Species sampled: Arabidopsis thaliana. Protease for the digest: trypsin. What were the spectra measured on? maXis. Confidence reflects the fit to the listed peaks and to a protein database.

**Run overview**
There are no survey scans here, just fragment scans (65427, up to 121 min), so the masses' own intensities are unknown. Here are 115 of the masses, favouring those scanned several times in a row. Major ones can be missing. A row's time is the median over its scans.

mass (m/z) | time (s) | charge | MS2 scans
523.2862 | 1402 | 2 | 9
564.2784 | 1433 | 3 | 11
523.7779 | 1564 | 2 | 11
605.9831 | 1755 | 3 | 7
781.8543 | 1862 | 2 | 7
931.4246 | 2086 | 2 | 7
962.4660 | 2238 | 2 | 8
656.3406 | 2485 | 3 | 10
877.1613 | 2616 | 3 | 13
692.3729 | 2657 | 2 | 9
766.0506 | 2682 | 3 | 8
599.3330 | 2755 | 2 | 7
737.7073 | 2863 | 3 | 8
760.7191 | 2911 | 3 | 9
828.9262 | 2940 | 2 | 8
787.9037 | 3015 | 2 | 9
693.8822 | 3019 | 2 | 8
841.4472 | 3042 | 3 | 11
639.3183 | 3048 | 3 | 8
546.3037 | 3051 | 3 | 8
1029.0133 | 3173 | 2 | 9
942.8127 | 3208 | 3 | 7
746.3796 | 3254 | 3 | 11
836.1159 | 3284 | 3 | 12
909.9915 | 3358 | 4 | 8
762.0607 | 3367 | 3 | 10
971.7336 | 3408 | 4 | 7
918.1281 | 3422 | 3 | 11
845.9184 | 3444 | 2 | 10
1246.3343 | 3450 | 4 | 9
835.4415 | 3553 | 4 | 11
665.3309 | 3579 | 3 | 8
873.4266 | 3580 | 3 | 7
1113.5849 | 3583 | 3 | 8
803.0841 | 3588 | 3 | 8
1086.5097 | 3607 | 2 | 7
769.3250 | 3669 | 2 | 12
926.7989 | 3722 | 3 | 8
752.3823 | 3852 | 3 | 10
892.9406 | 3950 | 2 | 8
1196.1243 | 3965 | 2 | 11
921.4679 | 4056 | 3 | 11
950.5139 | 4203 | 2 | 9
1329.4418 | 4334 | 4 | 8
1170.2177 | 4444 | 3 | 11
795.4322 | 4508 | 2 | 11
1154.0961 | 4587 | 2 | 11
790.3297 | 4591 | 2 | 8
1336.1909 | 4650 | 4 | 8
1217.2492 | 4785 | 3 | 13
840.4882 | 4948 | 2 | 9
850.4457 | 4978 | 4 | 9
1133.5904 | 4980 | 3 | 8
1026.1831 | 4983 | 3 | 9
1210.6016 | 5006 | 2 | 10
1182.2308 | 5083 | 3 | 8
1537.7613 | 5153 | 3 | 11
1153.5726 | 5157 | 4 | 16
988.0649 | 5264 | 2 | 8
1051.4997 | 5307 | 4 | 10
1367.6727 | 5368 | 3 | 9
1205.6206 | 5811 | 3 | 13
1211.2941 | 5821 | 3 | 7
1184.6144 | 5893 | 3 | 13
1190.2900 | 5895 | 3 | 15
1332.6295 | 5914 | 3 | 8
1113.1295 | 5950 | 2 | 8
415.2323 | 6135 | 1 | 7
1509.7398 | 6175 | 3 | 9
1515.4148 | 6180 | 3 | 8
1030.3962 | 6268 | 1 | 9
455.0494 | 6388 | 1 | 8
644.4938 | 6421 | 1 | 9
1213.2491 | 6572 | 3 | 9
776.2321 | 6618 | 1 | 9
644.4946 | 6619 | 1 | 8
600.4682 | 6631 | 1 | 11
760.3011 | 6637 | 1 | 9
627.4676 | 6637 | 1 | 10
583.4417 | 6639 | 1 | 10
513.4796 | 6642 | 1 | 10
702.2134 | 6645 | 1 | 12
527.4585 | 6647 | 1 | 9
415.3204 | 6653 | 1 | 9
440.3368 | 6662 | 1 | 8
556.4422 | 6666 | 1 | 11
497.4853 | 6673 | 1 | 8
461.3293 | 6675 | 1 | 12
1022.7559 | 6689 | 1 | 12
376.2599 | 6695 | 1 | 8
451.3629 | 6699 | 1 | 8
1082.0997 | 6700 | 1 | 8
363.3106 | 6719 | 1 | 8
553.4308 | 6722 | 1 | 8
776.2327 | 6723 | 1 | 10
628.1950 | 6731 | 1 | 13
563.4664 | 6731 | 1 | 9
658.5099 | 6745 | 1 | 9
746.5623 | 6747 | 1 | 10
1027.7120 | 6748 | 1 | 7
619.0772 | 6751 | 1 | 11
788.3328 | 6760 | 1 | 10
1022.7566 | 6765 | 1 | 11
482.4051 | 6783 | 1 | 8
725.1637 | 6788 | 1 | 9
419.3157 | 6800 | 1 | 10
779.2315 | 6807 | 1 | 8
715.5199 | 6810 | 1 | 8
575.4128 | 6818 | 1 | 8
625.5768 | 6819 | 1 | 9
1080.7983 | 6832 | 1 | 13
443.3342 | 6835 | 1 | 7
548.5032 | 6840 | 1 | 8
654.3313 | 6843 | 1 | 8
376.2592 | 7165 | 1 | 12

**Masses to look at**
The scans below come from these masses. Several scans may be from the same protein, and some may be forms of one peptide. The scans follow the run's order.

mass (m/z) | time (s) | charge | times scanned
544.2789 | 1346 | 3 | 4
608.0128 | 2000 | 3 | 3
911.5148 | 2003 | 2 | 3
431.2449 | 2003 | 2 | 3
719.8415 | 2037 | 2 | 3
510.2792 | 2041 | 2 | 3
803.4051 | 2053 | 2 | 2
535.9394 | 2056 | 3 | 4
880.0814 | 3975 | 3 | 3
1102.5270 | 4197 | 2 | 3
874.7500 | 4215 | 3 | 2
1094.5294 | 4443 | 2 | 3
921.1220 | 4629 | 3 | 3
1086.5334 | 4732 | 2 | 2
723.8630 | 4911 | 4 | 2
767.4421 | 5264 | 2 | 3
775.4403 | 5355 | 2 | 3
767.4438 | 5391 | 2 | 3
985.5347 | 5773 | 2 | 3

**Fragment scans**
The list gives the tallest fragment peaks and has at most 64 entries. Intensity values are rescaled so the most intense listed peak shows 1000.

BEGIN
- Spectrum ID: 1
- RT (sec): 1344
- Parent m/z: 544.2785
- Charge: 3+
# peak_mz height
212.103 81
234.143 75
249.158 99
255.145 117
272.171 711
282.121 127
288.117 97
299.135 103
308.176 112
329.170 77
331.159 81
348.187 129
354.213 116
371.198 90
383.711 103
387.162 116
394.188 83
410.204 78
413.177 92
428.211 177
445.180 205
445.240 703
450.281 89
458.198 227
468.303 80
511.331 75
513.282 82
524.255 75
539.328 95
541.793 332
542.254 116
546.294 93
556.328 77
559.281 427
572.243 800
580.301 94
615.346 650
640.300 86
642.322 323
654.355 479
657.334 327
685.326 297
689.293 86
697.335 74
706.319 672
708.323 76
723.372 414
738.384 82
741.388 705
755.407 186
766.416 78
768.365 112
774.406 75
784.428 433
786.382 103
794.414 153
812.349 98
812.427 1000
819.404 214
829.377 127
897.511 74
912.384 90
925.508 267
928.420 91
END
First choice: RPITADSALM(+15.99)NPNSK (99%)
Source protein: Clathrin heavy chain 2 (CHC2, Q0WLB5)
Assigned peaks:
m/z 212.103: internal NP
m/z 234.143: y2
m/z 288.117: internal TAD
m/z 299.135: internal PNS
m/z 331.159: y3-17
m/z 348.187: y3
m/z 371.198: b7^2+
m/z 410.204: y7^2+
m/z 413.177: internal NPNS
m/z 428.211: y4-17
m/z 445.240: y4
m/z 450.281: b4-18
m/z 511.331: a5
m/z 539.328: b5
m/z 542.254: y5-17
m/z 559.281: y5
m/z 642.322: b12^2+
m/z 654.355: b6
m/z 689.293: y6-17
m/z 706.319: y6
m/z 723.372: b7-18
m/z 741.388: b7
m/z 755.407: y7-64
m/z 784.428: a8
m/z 794.414: b8-18
m/z 812.427: b8
m/z 819.404: y7
m/z 897.511: a9
m/z 925.508: b9

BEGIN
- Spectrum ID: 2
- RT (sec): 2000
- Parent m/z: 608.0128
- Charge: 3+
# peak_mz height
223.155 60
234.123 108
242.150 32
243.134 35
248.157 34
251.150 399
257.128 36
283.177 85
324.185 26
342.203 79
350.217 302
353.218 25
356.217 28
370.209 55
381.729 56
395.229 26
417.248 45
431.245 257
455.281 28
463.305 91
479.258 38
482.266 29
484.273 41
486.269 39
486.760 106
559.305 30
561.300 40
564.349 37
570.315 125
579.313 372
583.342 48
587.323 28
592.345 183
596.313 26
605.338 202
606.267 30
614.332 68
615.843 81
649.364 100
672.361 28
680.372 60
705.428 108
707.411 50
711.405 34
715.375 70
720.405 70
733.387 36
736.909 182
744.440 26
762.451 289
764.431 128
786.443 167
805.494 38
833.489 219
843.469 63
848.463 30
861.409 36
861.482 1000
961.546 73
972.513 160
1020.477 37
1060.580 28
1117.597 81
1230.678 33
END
First choice: LHVIELGAQPGKPSFTK (99%)
Source protein: Clathrin heavy chain 2 (CHC2, Q0WLB5) (or a close relative)
Assigned peaks:
m/z 223.155: a2
m/z 242.150: internal LGA
m/z 243.134: internal IE
m/z 248.157: y2
m/z 251.150: b2
m/z 283.177: internal PGK
m/z 342.203: internal VIE
m/z 350.217: b3
m/z 353.218: b6^2+
m/z 356.217: internal IEL
m/z 370.209: internal LGAQ
m/z 381.729: b7^2+
m/z 395.229: y3
m/z 417.248: b8^2+
m/z 431.245: y8^2+
m/z 463.305: b4
m/z 479.258: internal HVIE
m/z 482.266: y4
m/z 486.269: y9-18^2+
m/z 486.760: y9-17^2+
m/z 559.305: y11^2+
m/z 561.300: y5-18
m/z 564.349: a5
m/z 570.315: y16^3+
m/z 579.313: y5
m/z 592.345: b5
m/z 614.332: internal PGKPSF
m/z 615.843: y12^2+
m/z 680.372: y13^2+
m/z 705.428: b6
m/z 707.411: y6
m/z 736.909: y14^2+
m/z 744.440: b7-18
m/z 762.451: b7
m/z 764.431: y7
m/z 786.443: y15^2+
m/z 805.494: a8
m/z 833.489: b8
m/z 843.469: y8-18
m/z 861.482: y8
m/z 961.546: b9
m/z 972.513: y9-17
m/z 1060.580: y10
m/z 1117.597: y11
m/z 1230.678: y12

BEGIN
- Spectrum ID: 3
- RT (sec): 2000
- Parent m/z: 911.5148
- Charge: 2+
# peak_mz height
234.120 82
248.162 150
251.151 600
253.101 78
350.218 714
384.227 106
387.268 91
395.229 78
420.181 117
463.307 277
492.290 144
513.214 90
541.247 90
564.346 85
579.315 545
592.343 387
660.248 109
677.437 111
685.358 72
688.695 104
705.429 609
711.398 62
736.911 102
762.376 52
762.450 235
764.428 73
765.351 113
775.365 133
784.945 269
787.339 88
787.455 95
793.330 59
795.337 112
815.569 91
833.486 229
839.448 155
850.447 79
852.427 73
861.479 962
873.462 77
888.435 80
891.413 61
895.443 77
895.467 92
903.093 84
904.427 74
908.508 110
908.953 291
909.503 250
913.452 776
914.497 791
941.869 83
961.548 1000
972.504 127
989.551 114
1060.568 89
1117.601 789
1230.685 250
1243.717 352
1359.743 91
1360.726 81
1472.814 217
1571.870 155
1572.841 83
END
Same neutral mass as scan 2, at another charge and at about the same time. The peaks in common include scan 2's y3, y5, y7, y8, y10, y11, y12 and y14^2+.
First choice: LHVIELGAQPGKPSFTK (99%)
Source protein: Clathrin heavy chain 2 (CHC2, Q0WLB5) (or a close relative)
Assigned peaks:
m/z 248.162: y2
m/z 251.151: b2
m/z 350.218: b3
m/z 395.229: y3
m/z 463.307: b4
m/z 579.315: y5
m/z 592.343: b5
m/z 677.437: a6
m/z 705.429: b6
m/z 736.911: y14^2+
m/z 762.450: b7
m/z 764.428: y7
m/z 833.486: b8
m/z 861.479: y8
m/z 961.548: b9
m/z 972.504: y9-17
m/z 989.551: y9
m/z 1060.568: y10
m/z 1117.601: y11
m/z 1230.685: y12
m/z 1243.717: b12
m/z 1359.743: y13
m/z 1472.814: y14
m/z 1571.870: y15

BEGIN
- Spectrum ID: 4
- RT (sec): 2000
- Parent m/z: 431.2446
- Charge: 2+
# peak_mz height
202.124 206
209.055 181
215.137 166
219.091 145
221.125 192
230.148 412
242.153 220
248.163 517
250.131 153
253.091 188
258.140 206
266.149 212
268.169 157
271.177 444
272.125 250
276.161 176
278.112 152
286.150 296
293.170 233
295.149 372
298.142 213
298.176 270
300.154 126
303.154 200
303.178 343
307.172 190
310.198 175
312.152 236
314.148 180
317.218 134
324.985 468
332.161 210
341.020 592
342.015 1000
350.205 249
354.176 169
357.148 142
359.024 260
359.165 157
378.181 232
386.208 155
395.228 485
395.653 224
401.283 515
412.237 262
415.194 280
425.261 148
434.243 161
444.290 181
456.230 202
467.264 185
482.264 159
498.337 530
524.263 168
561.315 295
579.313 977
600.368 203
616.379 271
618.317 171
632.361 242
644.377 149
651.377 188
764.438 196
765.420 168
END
Relative to scan 3, this peptide measures about 960.54 Da lighter. Recurring here: that scan's y2, y3, y5 and y7.
First choice: PGKPSFTK (98%)
Source protein: Clathrin heavy chain 2 (CHC2, Q0WLB5) (or a close relative)
Assigned peaks:
m/z 230.148: y2-18
m/z 248.163: y2
m/z 266.149: b3-17
m/z 395.228: y3
m/z 467.264: b5
m/z 482.264: y4
m/z 561.315: y5-18
m/z 579.313: y5
m/z 764.438: y7

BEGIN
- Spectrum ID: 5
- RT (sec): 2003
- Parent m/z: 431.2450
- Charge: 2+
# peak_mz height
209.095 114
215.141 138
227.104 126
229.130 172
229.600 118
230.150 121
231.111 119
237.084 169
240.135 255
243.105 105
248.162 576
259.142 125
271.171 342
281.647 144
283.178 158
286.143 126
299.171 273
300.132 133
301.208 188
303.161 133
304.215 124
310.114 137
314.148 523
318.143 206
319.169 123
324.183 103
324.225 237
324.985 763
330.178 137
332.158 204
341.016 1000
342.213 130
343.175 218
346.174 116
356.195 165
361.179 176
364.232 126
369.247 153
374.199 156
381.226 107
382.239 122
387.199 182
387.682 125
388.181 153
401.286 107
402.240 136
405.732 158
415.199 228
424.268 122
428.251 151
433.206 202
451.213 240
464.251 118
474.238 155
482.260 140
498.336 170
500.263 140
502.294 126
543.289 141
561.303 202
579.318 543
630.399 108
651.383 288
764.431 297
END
The same precursor as scan 4 and at about the same time. Recurring here: scan 4's y2, y4, y5 and y7.
First choice: PGKPSFTK (95%)
Source protein: Clathrin heavy chain 2 (CHC2, Q0WLB5) (or a close relative)
Assigned peaks:
m/z 230.150: y2-18
m/z 248.162: y2
m/z 281.647: y5-17^2+
m/z 283.178: b3
m/z 464.251: y4-18
m/z 482.260: y4
m/z 561.303: y5-18
m/z 579.318: y5
m/z 764.431: y7

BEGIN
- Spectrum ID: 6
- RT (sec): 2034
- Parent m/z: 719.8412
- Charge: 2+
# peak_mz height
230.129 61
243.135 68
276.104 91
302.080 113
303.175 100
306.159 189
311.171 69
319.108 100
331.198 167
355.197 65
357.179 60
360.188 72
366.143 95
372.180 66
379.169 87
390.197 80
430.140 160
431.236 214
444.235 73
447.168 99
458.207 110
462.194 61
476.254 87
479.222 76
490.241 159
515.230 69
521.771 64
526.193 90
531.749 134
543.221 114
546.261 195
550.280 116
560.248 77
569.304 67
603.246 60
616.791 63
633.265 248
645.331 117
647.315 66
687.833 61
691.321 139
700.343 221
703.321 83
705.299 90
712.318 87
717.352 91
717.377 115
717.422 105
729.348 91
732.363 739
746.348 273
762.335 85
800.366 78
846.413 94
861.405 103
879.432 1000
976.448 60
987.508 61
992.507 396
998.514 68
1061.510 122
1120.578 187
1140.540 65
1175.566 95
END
First choice: GNM(+15.99)QLFSVDQQR (99%)
Source protein: Clathrin heavy chain 2 (CHC2, Q0WLB5) (or a close relative)
Assigned peaks:
m/z 302.080: b3-17
m/z 303.175: y2
m/z 319.108: b3
m/z 430.140: b4-17
m/z 431.236: y3
m/z 447.168: b4
m/z 476.254: internal QLFS
m/z 543.221: b5-17
m/z 546.261: y4
m/z 560.248: b5
m/z 645.331: y5
m/z 691.321: y11^2+
m/z 732.363: y6
m/z 861.405: y7-18
m/z 879.432: y7
m/z 992.507: y8
m/z 1120.578: y9

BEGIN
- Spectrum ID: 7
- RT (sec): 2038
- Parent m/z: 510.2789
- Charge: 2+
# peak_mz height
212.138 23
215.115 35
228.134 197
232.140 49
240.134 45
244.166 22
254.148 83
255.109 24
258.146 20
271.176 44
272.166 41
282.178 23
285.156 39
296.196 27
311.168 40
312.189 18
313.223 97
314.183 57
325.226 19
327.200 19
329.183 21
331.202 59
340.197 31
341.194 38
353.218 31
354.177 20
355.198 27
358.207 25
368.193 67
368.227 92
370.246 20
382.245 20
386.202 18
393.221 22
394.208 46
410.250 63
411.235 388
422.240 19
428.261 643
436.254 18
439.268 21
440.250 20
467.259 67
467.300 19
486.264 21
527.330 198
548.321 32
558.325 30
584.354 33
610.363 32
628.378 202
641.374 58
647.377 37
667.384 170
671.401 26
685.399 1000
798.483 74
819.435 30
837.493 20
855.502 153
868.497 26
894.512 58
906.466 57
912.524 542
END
First choice: unknown

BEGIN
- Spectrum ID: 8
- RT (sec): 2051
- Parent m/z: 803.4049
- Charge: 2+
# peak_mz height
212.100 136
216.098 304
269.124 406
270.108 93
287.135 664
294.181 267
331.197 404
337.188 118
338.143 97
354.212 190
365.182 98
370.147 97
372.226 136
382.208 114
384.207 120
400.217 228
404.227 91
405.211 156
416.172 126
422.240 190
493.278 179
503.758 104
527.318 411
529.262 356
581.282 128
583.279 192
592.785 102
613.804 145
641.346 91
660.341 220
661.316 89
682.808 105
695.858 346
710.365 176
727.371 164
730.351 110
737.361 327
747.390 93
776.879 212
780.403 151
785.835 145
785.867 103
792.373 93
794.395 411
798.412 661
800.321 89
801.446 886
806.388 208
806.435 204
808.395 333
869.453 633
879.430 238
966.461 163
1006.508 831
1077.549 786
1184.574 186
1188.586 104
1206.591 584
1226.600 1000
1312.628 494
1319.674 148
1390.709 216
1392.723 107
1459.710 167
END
First choice: SQALEAHAASFAQFK (99%)
Source protein: Clathrin heavy chain 2 (CHC2, Q0WLB5) (or a close relative)
Assigned peaks:
m/z 216.098: b2
m/z 269.124: b3-18
m/z 270.108: b3-17
m/z 287.135: b3
m/z 294.181: y2
m/z 372.226: a4
m/z 382.208: b4-18
m/z 400.217: b4
m/z 404.227: y3-18
m/z 405.211: y3-17
m/z 422.240: y3
m/z 493.278: y4
m/z 503.758: y9^2+
m/z 529.262: b5
m/z 583.279: b6-17
m/z 592.785: b12^2+
m/z 660.341: y12^2+
m/z 695.858: y13^2+
m/z 727.371: y6
m/z 730.351: b14^2+
m/z 737.361: b7
m/z 780.403: y7-18
m/z 794.395: parent-18^2+
m/z 798.412: y7
m/z 808.395: b8
m/z 869.453: y8
m/z 879.430: b9
m/z 966.461: b10
m/z 1006.508: y9
m/z 1077.549: y10
m/z 1184.574: b12
m/z 1188.586: y11-18
m/z 1206.591: y11
m/z 1312.628: b13
m/z 1319.674: y12
m/z 1390.709: y13
m/z 1459.710: b14

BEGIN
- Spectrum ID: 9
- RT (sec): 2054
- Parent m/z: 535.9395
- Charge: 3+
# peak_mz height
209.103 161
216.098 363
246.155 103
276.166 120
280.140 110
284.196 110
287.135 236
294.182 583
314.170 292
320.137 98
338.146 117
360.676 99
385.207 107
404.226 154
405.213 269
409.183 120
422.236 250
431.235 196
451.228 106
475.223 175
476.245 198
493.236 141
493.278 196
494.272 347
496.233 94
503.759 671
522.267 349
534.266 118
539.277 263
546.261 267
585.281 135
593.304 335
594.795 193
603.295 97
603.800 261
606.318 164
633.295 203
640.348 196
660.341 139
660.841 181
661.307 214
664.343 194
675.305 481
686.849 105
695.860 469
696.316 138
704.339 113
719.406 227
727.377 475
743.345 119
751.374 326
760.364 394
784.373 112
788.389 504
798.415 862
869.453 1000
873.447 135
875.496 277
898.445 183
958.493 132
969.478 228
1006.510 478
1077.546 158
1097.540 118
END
Same neutral mass as scan 8, in a different charge state and at about the same time. Recurring here: scan 8's y6, y7, y8, y9, y9^2+, y10, y12^2+ and y13^2+.
First choice: SQALEAHAASFAQFK (99%)
Source protein: Clathrin heavy chain 2 (CHC2, Q0WLB5) (or a close relative)
Assigned peaks:
m/z 209.103: internal AH
m/z 216.098: b2
m/z 280.140: internal AHA
m/z 287.135: b3
m/z 294.182: y2
m/z 314.170: internal ALE
m/z 320.137: internal EAH-18
m/z 338.146: internal EAH
m/z 385.207: internal ALEA
m/z 404.226: y3-18
m/z 405.213: y3-17
m/z 409.183: internal EAHA
m/z 422.236: y3
m/z 451.228: internal LEAH
m/z 475.223: b10-17^2+
m/z 493.278: y4
m/z 503.759: y9^2+
m/z 539.277: y10^2+
m/z 594.795: y11-18^2+
m/z 603.800: y11^2+
m/z 640.348: y5
m/z 660.341: y12^2+
m/z 660.841: y12^2+ isotope
m/z 686.849: y13-18^2+
m/z 695.860: y13^2+
m/z 727.377: y6
m/z 751.374: y14-17^2+
m/z 798.415: y7
m/z 869.453: y8
m/z 1006.510: y9
m/z 1077.546: y10

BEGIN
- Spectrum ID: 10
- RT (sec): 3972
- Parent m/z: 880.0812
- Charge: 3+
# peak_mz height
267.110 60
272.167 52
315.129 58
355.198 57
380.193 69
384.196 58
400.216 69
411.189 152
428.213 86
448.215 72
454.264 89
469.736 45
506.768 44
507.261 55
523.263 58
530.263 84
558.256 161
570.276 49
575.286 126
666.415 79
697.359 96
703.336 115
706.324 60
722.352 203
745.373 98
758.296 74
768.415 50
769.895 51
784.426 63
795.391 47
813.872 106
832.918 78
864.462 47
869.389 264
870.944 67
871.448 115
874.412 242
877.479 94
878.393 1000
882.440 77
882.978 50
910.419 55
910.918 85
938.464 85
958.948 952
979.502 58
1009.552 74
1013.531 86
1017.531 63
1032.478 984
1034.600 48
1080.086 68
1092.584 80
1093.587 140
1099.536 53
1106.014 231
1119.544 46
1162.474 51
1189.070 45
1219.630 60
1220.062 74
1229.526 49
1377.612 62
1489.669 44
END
First choice: QADLFFPPDFADDFPVAM(+15.99)QVSHK (90%)
Source protein: Clathrin heavy chain 2 (CHC2, Q0WLB5) (or a close relative)
Assigned peaks:
m/z 315.129: b3
m/z 400.216: a4
m/z 411.189: b4-17
m/z 428.213: b4
m/z 506.768: y9^2+
m/z 558.256: b5-17
m/z 575.286: b5
m/z 722.352: b6
m/z 745.373: y6
m/z 874.412: parent-17^3+
m/z 910.419: y16^2+
m/z 910.918: y16^2+ isotope
m/z 958.948: y17^2+
m/z 1032.478: y18^2+
m/z 1106.014: y19^2+
m/z 1220.062: y21^2+

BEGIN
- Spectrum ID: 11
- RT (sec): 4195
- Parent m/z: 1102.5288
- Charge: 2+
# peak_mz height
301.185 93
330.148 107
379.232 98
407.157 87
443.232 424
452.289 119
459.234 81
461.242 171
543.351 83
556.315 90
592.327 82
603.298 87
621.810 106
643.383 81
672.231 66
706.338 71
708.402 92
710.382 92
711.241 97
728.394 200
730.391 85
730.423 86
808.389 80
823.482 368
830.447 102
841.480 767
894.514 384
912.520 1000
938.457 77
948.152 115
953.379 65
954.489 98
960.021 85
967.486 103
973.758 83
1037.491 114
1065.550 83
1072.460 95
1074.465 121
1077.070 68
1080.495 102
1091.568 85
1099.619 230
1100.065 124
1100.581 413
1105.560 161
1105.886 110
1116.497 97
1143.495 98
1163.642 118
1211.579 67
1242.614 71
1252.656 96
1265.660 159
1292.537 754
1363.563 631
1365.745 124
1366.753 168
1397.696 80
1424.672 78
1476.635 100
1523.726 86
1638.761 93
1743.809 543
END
First choice: M(+15.99)LSIPGLIAPNEIQDEM(+15.99)VDS (90%)
Source protein: Protein EXPORTIN 1A (XPO1, Q9SMV6)
Assigned peaks:
m/z 330.148: b3-18
m/z 443.232: b4-18
m/z 461.242: b4
m/z 710.382: b7-18
m/z 711.241: y6
m/z 728.394: b7
m/z 823.482: b8-18
m/z 841.480: b8
m/z 894.514: b9-18
m/z 912.520: b9
m/z 1252.656: b12
m/z 1292.537: y11
m/z 1363.563: y12
m/z 1365.745: b13
m/z 1366.753: b13 isotope
m/z 1476.635: y13
m/z 1743.809: y16

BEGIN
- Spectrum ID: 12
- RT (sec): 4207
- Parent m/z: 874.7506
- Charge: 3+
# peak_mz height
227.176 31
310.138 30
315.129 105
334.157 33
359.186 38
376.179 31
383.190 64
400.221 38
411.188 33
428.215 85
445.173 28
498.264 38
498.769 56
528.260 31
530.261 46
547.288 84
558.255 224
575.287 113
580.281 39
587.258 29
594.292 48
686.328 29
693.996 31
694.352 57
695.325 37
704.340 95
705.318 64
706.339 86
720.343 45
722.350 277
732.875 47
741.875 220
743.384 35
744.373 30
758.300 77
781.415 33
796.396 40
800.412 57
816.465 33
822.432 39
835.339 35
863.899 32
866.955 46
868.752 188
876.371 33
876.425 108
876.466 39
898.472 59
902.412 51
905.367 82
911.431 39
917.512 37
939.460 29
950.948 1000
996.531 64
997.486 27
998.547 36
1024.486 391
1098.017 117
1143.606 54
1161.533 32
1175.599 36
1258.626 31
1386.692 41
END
Against scan 10, this peptide measures about 15.99 Da lighter. Shared peaks include scan 10's b3, b4, b5 and b6. Shifted by that mass, divided by the ion's charge: scan 10's y9^2+ to 498.769, y16^2+ to 902.412, y17^2+ to 950.948, y18^2+ to 1024.486, y19^2+ to 1098.017.
First choice: QADLFFPPDFADDFPVAMQVSHK (90%)
Source protein: Clathrin heavy chain 2 (CHC2, Q0WLB5) (or a close relative)
Assigned peaks:
m/z 310.138: internal PPD
m/z 315.129: b3
m/z 400.221: a4
m/z 411.188: b4-17
m/z 428.215: b4
m/z 498.769: y9^2+
m/z 547.288: a5
m/z 558.255: b5-17
m/z 575.287: b5
m/z 694.352: a6
m/z 704.340: b6-18
m/z 705.318: b6-17
m/z 722.350: b6
m/z 800.412: y7
m/z 868.752: parent-18^3+
m/z 902.412: y16^2+
m/z 950.948: y17^2+
m/z 996.531: y9
m/z 1024.486: y18^2+
m/z 1098.017: y19^2+
m/z 1143.606: y10
m/z 1161.533: b10-17
m/z 1258.626: y11

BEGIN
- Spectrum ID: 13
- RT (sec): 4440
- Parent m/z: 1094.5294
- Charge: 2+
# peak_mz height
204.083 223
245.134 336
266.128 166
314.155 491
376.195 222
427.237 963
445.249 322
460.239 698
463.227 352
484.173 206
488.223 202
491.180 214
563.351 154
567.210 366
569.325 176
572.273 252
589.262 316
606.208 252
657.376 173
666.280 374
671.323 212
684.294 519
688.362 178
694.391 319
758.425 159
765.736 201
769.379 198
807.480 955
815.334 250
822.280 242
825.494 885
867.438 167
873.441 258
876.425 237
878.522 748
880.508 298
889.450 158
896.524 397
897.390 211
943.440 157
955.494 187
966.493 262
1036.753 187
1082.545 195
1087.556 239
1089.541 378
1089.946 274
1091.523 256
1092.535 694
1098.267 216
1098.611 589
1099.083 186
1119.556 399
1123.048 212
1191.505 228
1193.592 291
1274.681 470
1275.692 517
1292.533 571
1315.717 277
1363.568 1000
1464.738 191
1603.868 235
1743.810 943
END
Relative to scan 11, the neutral mass is about 16.00 Da lighter. The peaks in common include scan 11's y11, y12 and y16. Shifted by that mass: that scan's b4 to 445.249, b8 to 825.494, b9 to 896.524.
First choice: MLSIPGLIAPNEIQDEM(+15.99)VDS (60%)
Source protein: Protein EXPORTIN 1A (XPO1, Q9SMV6), if the peptide is right
Assigned peaks:
m/z 245.134: b2
m/z 314.155: b3-18
m/z 427.237: b4-18
m/z 445.249: b4
m/z 491.180: internal DEM(+15.99)V
m/z 694.391: b7-18
m/z 807.480: b8-18
m/z 822.280: y7-17
m/z 825.494: b8
m/z 878.522: b9-18
m/z 896.524: b9
m/z 1292.533: y11
m/z 1363.568: y12
m/z 1743.810: y16

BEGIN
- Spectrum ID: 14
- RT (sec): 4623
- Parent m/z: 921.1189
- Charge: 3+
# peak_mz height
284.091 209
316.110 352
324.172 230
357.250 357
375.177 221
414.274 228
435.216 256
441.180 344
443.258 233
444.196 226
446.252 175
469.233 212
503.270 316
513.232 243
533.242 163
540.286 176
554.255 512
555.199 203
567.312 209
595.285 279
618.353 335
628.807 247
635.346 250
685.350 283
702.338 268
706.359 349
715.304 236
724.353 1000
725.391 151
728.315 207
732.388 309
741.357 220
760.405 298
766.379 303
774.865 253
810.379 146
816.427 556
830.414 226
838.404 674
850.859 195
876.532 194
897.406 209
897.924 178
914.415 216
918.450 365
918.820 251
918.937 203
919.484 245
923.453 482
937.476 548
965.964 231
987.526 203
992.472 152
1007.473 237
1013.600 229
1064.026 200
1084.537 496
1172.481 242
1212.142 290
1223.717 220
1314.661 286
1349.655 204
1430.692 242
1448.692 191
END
First choice: LLSSSFPNMTAAEVTQFVNGLYESR (90%)
Source protein: Protein EXPORTIN 1A (XPO1, Q9SMV6)
Assigned peaks:
m/z 469.233: y8^2+
m/z 554.255: y4
m/z 635.346: b6
m/z 706.359: y6-18
m/z 724.353: y6
m/z 732.388: b7
m/z 838.404: y7
m/z 937.476: y8
m/z 1064.026: y19^2+
m/z 1084.537: y9
m/z 1349.655: b13
m/z 1430.692: b14-18
m/z 1448.692: b14

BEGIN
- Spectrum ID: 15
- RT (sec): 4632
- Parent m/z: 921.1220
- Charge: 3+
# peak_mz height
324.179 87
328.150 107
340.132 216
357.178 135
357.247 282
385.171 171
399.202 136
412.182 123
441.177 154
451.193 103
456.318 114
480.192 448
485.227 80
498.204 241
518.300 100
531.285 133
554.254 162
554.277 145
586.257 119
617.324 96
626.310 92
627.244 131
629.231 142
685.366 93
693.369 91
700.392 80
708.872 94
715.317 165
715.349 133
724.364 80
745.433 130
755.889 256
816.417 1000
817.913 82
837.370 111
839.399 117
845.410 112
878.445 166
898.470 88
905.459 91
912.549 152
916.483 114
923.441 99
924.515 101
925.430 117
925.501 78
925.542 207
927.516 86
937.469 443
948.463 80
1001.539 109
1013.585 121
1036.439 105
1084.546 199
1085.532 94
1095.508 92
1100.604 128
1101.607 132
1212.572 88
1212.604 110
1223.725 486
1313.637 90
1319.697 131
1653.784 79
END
Same precursor as scan 14 and at about the same time. Recurring here: that scan's y4, y6, y8 and y9.
First choice: LLSSSFPNMTAAEVTQFVNGLYESR (90%)
Source protein: Protein EXPORTIN 1A (XPO1, Q9SMV6)
Assigned peaks:
m/z 554.254: y4
m/z 617.324: b6-18
m/z 724.364: y6
m/z 937.469: y8
m/z 1084.546: y9
m/z 1212.604: y10
m/z 1313.637: y11

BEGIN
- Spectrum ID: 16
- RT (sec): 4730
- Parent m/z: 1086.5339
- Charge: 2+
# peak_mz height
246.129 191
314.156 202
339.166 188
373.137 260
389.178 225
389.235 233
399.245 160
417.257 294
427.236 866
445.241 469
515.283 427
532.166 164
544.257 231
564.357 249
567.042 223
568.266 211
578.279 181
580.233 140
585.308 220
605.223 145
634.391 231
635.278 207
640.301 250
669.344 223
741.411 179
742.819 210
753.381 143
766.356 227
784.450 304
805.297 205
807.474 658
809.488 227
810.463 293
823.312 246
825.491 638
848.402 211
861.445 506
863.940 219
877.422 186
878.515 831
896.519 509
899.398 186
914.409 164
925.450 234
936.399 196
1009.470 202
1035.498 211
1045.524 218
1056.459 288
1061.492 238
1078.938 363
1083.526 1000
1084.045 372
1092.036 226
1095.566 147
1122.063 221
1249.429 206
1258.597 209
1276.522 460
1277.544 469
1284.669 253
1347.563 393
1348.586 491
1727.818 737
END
First choice: MLSIPGLIAPNEIQDEMVDS (90%)
Source protein: Protein EXPORTIN 1A (XPO1, Q9SMV6)
Assigned peaks:
m/z 314.156: b3-18
m/z 373.137: internal QDE
m/z 427.236: b4-18
m/z 445.241: b4
m/z 580.233: y5
m/z 805.297: y7-18
m/z 807.474: b8-18
m/z 823.312: y7
m/z 825.491: b8
m/z 878.515: b9-18
m/z 896.519: b9
m/z 936.399: y8
m/z 1276.522: y11
m/z 1347.563: y12
m/z 1727.818: y16

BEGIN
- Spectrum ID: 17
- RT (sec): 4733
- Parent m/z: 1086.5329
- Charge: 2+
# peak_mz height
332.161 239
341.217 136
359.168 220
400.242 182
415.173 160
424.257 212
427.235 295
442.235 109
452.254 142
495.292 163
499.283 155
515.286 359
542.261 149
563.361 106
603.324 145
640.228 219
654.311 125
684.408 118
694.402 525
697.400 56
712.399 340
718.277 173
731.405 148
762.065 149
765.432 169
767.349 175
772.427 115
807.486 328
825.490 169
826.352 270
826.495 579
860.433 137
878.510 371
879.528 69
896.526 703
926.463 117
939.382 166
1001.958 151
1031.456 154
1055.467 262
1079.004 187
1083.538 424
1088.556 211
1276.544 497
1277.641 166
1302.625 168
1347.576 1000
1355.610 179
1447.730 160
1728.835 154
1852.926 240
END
The same precursor as scan 16 and at about the same time. Recurring here: scan 16's b8, b9, y11 and y12.
First choice: MLSIPGLIAPNEIQDEMVDS (90%)
Source protein: Protein EXPORTIN 1A (XPO1, Q9SMV6)
Assigned peaks:
m/z 332.161: b3
m/z 427.235: b4-18
m/z 684.408: a7
m/z 694.402: b7-18
m/z 712.399: b7
m/z 807.486: b8-18
m/z 825.490: b8
m/z 878.510: b9-18
m/z 896.526: b9
m/z 1276.544: y11
m/z 1347.576: y12
m/z 1852.926: b17

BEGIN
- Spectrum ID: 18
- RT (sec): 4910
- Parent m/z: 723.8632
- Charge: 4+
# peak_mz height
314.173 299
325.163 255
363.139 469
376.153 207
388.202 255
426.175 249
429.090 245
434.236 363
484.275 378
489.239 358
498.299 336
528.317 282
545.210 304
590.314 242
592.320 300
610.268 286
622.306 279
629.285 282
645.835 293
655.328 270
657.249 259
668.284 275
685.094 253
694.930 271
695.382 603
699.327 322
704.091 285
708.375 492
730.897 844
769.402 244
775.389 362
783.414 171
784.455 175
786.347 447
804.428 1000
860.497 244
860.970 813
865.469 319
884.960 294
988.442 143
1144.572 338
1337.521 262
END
First choice: SYFM(+15.99)QIEQEIFAVLTDTFHKPGFK (90%)
Source protein: Protein EXPORTIN 1A (XPO1, Q9SMV6)
Assigned peaks:
m/z 545.210: b4
m/z 645.835: y11^2+
m/z 695.382: y12^2+
m/z 730.897: y13^2+
m/z 783.414: y20^3+
m/z 786.347: b6
m/z 804.428: y14^2+
m/z 860.970: y15^2+

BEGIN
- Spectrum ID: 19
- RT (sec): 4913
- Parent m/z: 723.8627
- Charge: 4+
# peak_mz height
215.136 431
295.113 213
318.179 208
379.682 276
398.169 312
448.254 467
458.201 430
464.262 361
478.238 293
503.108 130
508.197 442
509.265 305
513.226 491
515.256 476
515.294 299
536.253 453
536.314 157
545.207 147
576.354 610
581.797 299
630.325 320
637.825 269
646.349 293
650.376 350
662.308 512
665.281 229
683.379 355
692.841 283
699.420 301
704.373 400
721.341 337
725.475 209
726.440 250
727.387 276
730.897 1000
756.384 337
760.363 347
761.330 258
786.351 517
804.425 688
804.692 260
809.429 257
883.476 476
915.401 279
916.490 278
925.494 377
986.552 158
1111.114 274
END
The same precursor as scan 18 and at about the same time. The peaks in common include that scan's b4, b6, y13^2+ and y14^2+.
First choice: SYFM(+15.99)QIEQEIFAVLTDTFHKPGFK (90%)
Source protein: Protein EXPORTIN 1A (XPO1, Q9SMV6)
Assigned peaks:
m/z 318.179: internal FAV
m/z 398.169: b3
m/z 448.254: y4
m/z 536.253: internal FM(+15.99)QI
m/z 545.207: b4
m/z 576.354: y5
m/z 730.897: y13^2+
m/z 786.351: b6
m/z 804.425: y14^2+
m/z 915.401: b7
m/z 916.490: y16-18^2+
m/z 925.494: y16^2+

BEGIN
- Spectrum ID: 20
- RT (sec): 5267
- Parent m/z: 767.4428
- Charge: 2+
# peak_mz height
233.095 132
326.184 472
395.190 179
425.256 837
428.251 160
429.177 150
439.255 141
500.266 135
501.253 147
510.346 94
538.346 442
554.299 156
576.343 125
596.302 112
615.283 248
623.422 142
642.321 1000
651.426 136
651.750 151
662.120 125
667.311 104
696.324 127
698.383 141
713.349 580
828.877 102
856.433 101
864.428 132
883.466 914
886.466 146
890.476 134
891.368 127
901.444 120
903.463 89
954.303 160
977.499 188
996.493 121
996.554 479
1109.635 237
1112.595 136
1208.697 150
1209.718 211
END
First choice: (+26.02)-WLVLIGIAPGSPER (40%)
Source protein: Clathrin heavy chain 2 (CHC2, Q0WLB5) (or a close relative), if the peptide is right
Assigned peaks:
m/z 326.184: b2
m/z 425.256: b3
m/z 510.346: a4
m/z 538.346: b4
m/z 642.321: y6
m/z 651.426: b5
m/z 696.324: y7-17
m/z 713.349: y7
m/z 883.466: y9
m/z 996.554: y10
m/z 1109.635: y11
m/z 1208.697: y12

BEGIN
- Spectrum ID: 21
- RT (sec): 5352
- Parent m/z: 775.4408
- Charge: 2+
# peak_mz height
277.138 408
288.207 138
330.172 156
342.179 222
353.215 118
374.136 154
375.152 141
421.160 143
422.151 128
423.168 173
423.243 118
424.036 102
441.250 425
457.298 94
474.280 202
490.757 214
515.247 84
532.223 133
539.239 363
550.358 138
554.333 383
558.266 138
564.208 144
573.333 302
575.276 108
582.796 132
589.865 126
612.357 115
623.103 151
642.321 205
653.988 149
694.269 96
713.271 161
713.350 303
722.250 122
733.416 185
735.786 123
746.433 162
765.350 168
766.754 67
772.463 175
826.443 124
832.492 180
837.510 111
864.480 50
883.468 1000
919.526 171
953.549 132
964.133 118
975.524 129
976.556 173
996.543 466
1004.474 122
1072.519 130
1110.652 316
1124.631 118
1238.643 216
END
First choice: (+42.01)-WLVLIGIAPGSPER (90%)
Source protein: Clathrin heavy chain 2 (CHC2, Q0WLB5) (or a close relative)
Assigned peaks:
m/z 342.179: b2
m/z 423.243: b3-18
m/z 441.250: b3
m/z 554.333: b4
m/z 642.321: y6
m/z 713.350: y7
m/z 826.443: y8
m/z 837.510: b7
m/z 883.468: y9
m/z 996.543: y10

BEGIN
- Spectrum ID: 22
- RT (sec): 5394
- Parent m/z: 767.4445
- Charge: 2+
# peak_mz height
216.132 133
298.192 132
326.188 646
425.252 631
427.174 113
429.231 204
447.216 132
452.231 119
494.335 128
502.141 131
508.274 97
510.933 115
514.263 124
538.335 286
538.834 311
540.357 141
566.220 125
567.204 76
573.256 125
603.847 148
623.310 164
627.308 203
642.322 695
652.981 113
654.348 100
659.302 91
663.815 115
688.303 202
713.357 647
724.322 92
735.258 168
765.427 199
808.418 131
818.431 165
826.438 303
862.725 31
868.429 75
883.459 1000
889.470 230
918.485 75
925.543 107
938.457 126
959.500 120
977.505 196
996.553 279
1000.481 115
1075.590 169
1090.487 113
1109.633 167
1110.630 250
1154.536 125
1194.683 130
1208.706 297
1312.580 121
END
Against scan 21, this peptide measures about 15.99 Da lighter. The peaks in common include that scan's y6, y7, y8, y9 and y10. Shifted by that mass: that scan's b2 to 326.188, b3 to 425.252, b4 to 538.335.
First choice: (+26.02)-WLVLIGIAPGSPER (90%)
Source protein: Clathrin heavy chain 2 (CHC2, Q0WLB5) (or a close relative)
Assigned peaks:
m/z 298.192: a2
m/z 326.188: b2
m/z 425.252: b3
m/z 538.335: b4
m/z 642.322: y6
m/z 713.357: y7
m/z 808.418: y8-18
m/z 826.438: y8
m/z 883.459: y9
m/z 996.553: y10
m/z 1109.633: y11
m/z 1208.706: y12

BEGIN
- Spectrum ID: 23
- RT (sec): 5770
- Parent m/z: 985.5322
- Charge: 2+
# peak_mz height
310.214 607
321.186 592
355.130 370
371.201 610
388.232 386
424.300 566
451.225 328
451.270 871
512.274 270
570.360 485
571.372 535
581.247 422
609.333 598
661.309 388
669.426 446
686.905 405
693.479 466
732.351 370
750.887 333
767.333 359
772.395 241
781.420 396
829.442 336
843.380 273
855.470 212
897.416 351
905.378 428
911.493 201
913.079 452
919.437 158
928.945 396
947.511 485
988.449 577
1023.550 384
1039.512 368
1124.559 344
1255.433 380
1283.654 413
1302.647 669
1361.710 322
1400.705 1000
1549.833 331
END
First choice: (+26.02)-LGLLFVYDLETASAIYR (40%)
Source protein: Clathrin heavy chain 2 (CHC2, Q0WLB5) (or a close relative), if the peptide is right
Assigned peaks:
m/z 310.214: b3
m/z 451.270: y3
m/z 512.274: y9^2+
m/z 570.360: b5
m/z 609.333: y5
m/z 669.426: b6
m/z 781.420: y7
m/z 947.511: b8
m/z 1023.550: y9
m/z 1361.710: b12
m/z 1400.705: y12

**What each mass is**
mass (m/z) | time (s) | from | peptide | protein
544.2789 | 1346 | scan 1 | RPITADSALM(+15.99)NPNSK | CHC2
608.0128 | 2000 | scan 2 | LHVIELGAQPGKPSFTK | CHC2 (or a close relative)
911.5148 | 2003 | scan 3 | LHVIELGAQPGKPSFTK | CHC2 (or a close relative)
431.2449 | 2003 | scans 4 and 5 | PGKPSFTK | CHC2 (or a close relative)
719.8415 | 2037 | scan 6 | GNM(+15.99)QLFSVDQQR | CHC2 (or a close relative)
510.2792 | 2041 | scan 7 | unassigned | -
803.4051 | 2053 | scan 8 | SQALEAHAASFAQFK | CHC2 (or a close relative)
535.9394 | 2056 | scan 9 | SQALEAHAASFAQFK | CHC2 (or a close relative)
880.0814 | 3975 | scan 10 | QADLFFPPDFADDFPVAM(+15.99)QVSHK | CHC2 (or a close relative)
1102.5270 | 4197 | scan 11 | M(+15.99)LSIPGLIAPNEIQDEM(+15.99)VDS | XPO1
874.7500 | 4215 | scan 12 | QADLFFPPDFADDFPVAMQVSHK | CHC2 (or a close relative)
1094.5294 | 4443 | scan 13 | MLSIPGLIAPNEIQDEM(+15.99)VDS (uncertain) | XPO1, if the peptide is right
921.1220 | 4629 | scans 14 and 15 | LLSSSFPNMTAAEVTQFVNGLYESR | XPO1
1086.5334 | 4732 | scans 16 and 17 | MLSIPGLIAPNEIQDEMVDS | XPO1
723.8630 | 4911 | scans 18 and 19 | SYFM(+15.99)QIEQEIFAVLTDTFHKPGFK | XPO1
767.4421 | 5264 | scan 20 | (+26.02)-WLVLIGIAPGSPER (only a guess) | CHC2 (or a close relative), if the peptide is right
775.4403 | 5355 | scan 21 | (+42.01)-WLVLIGIAPGSPER | CHC2 (or a close relative)
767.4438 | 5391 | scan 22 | (+26.02)-WLVLIGIAPGSPER | CHC2 (or a close relative)
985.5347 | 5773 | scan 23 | (+26.02)-LGLLFVYDLETASAIYR (only a guess) | CHC2 (or a close relative), if the peptide is right

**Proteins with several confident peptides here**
- Scans 1, 2, 3, 4, 5, 6, 8, 9, 10, 12, 21 and 22: 7 peptides of Clathrin heavy chain 2 (CHC2, Q0WLB5). These scans cover residues 64-78, 170-183, 189-215, 242-258 and 260-282 of its 1703 residues. 6 of the peptides could also come from a close relative. Scans 20 and 23 may belong here too.
- Scans 11, 14, 15, 16, 17, 18 and 19: 3 peptides of Protein EXPORTIN 1A (XPO1, Q9SMV6). These scans cover residues 919-942, 988-1012 and 1056-1075 of its 1075 residues. Scan 13 may belong here too.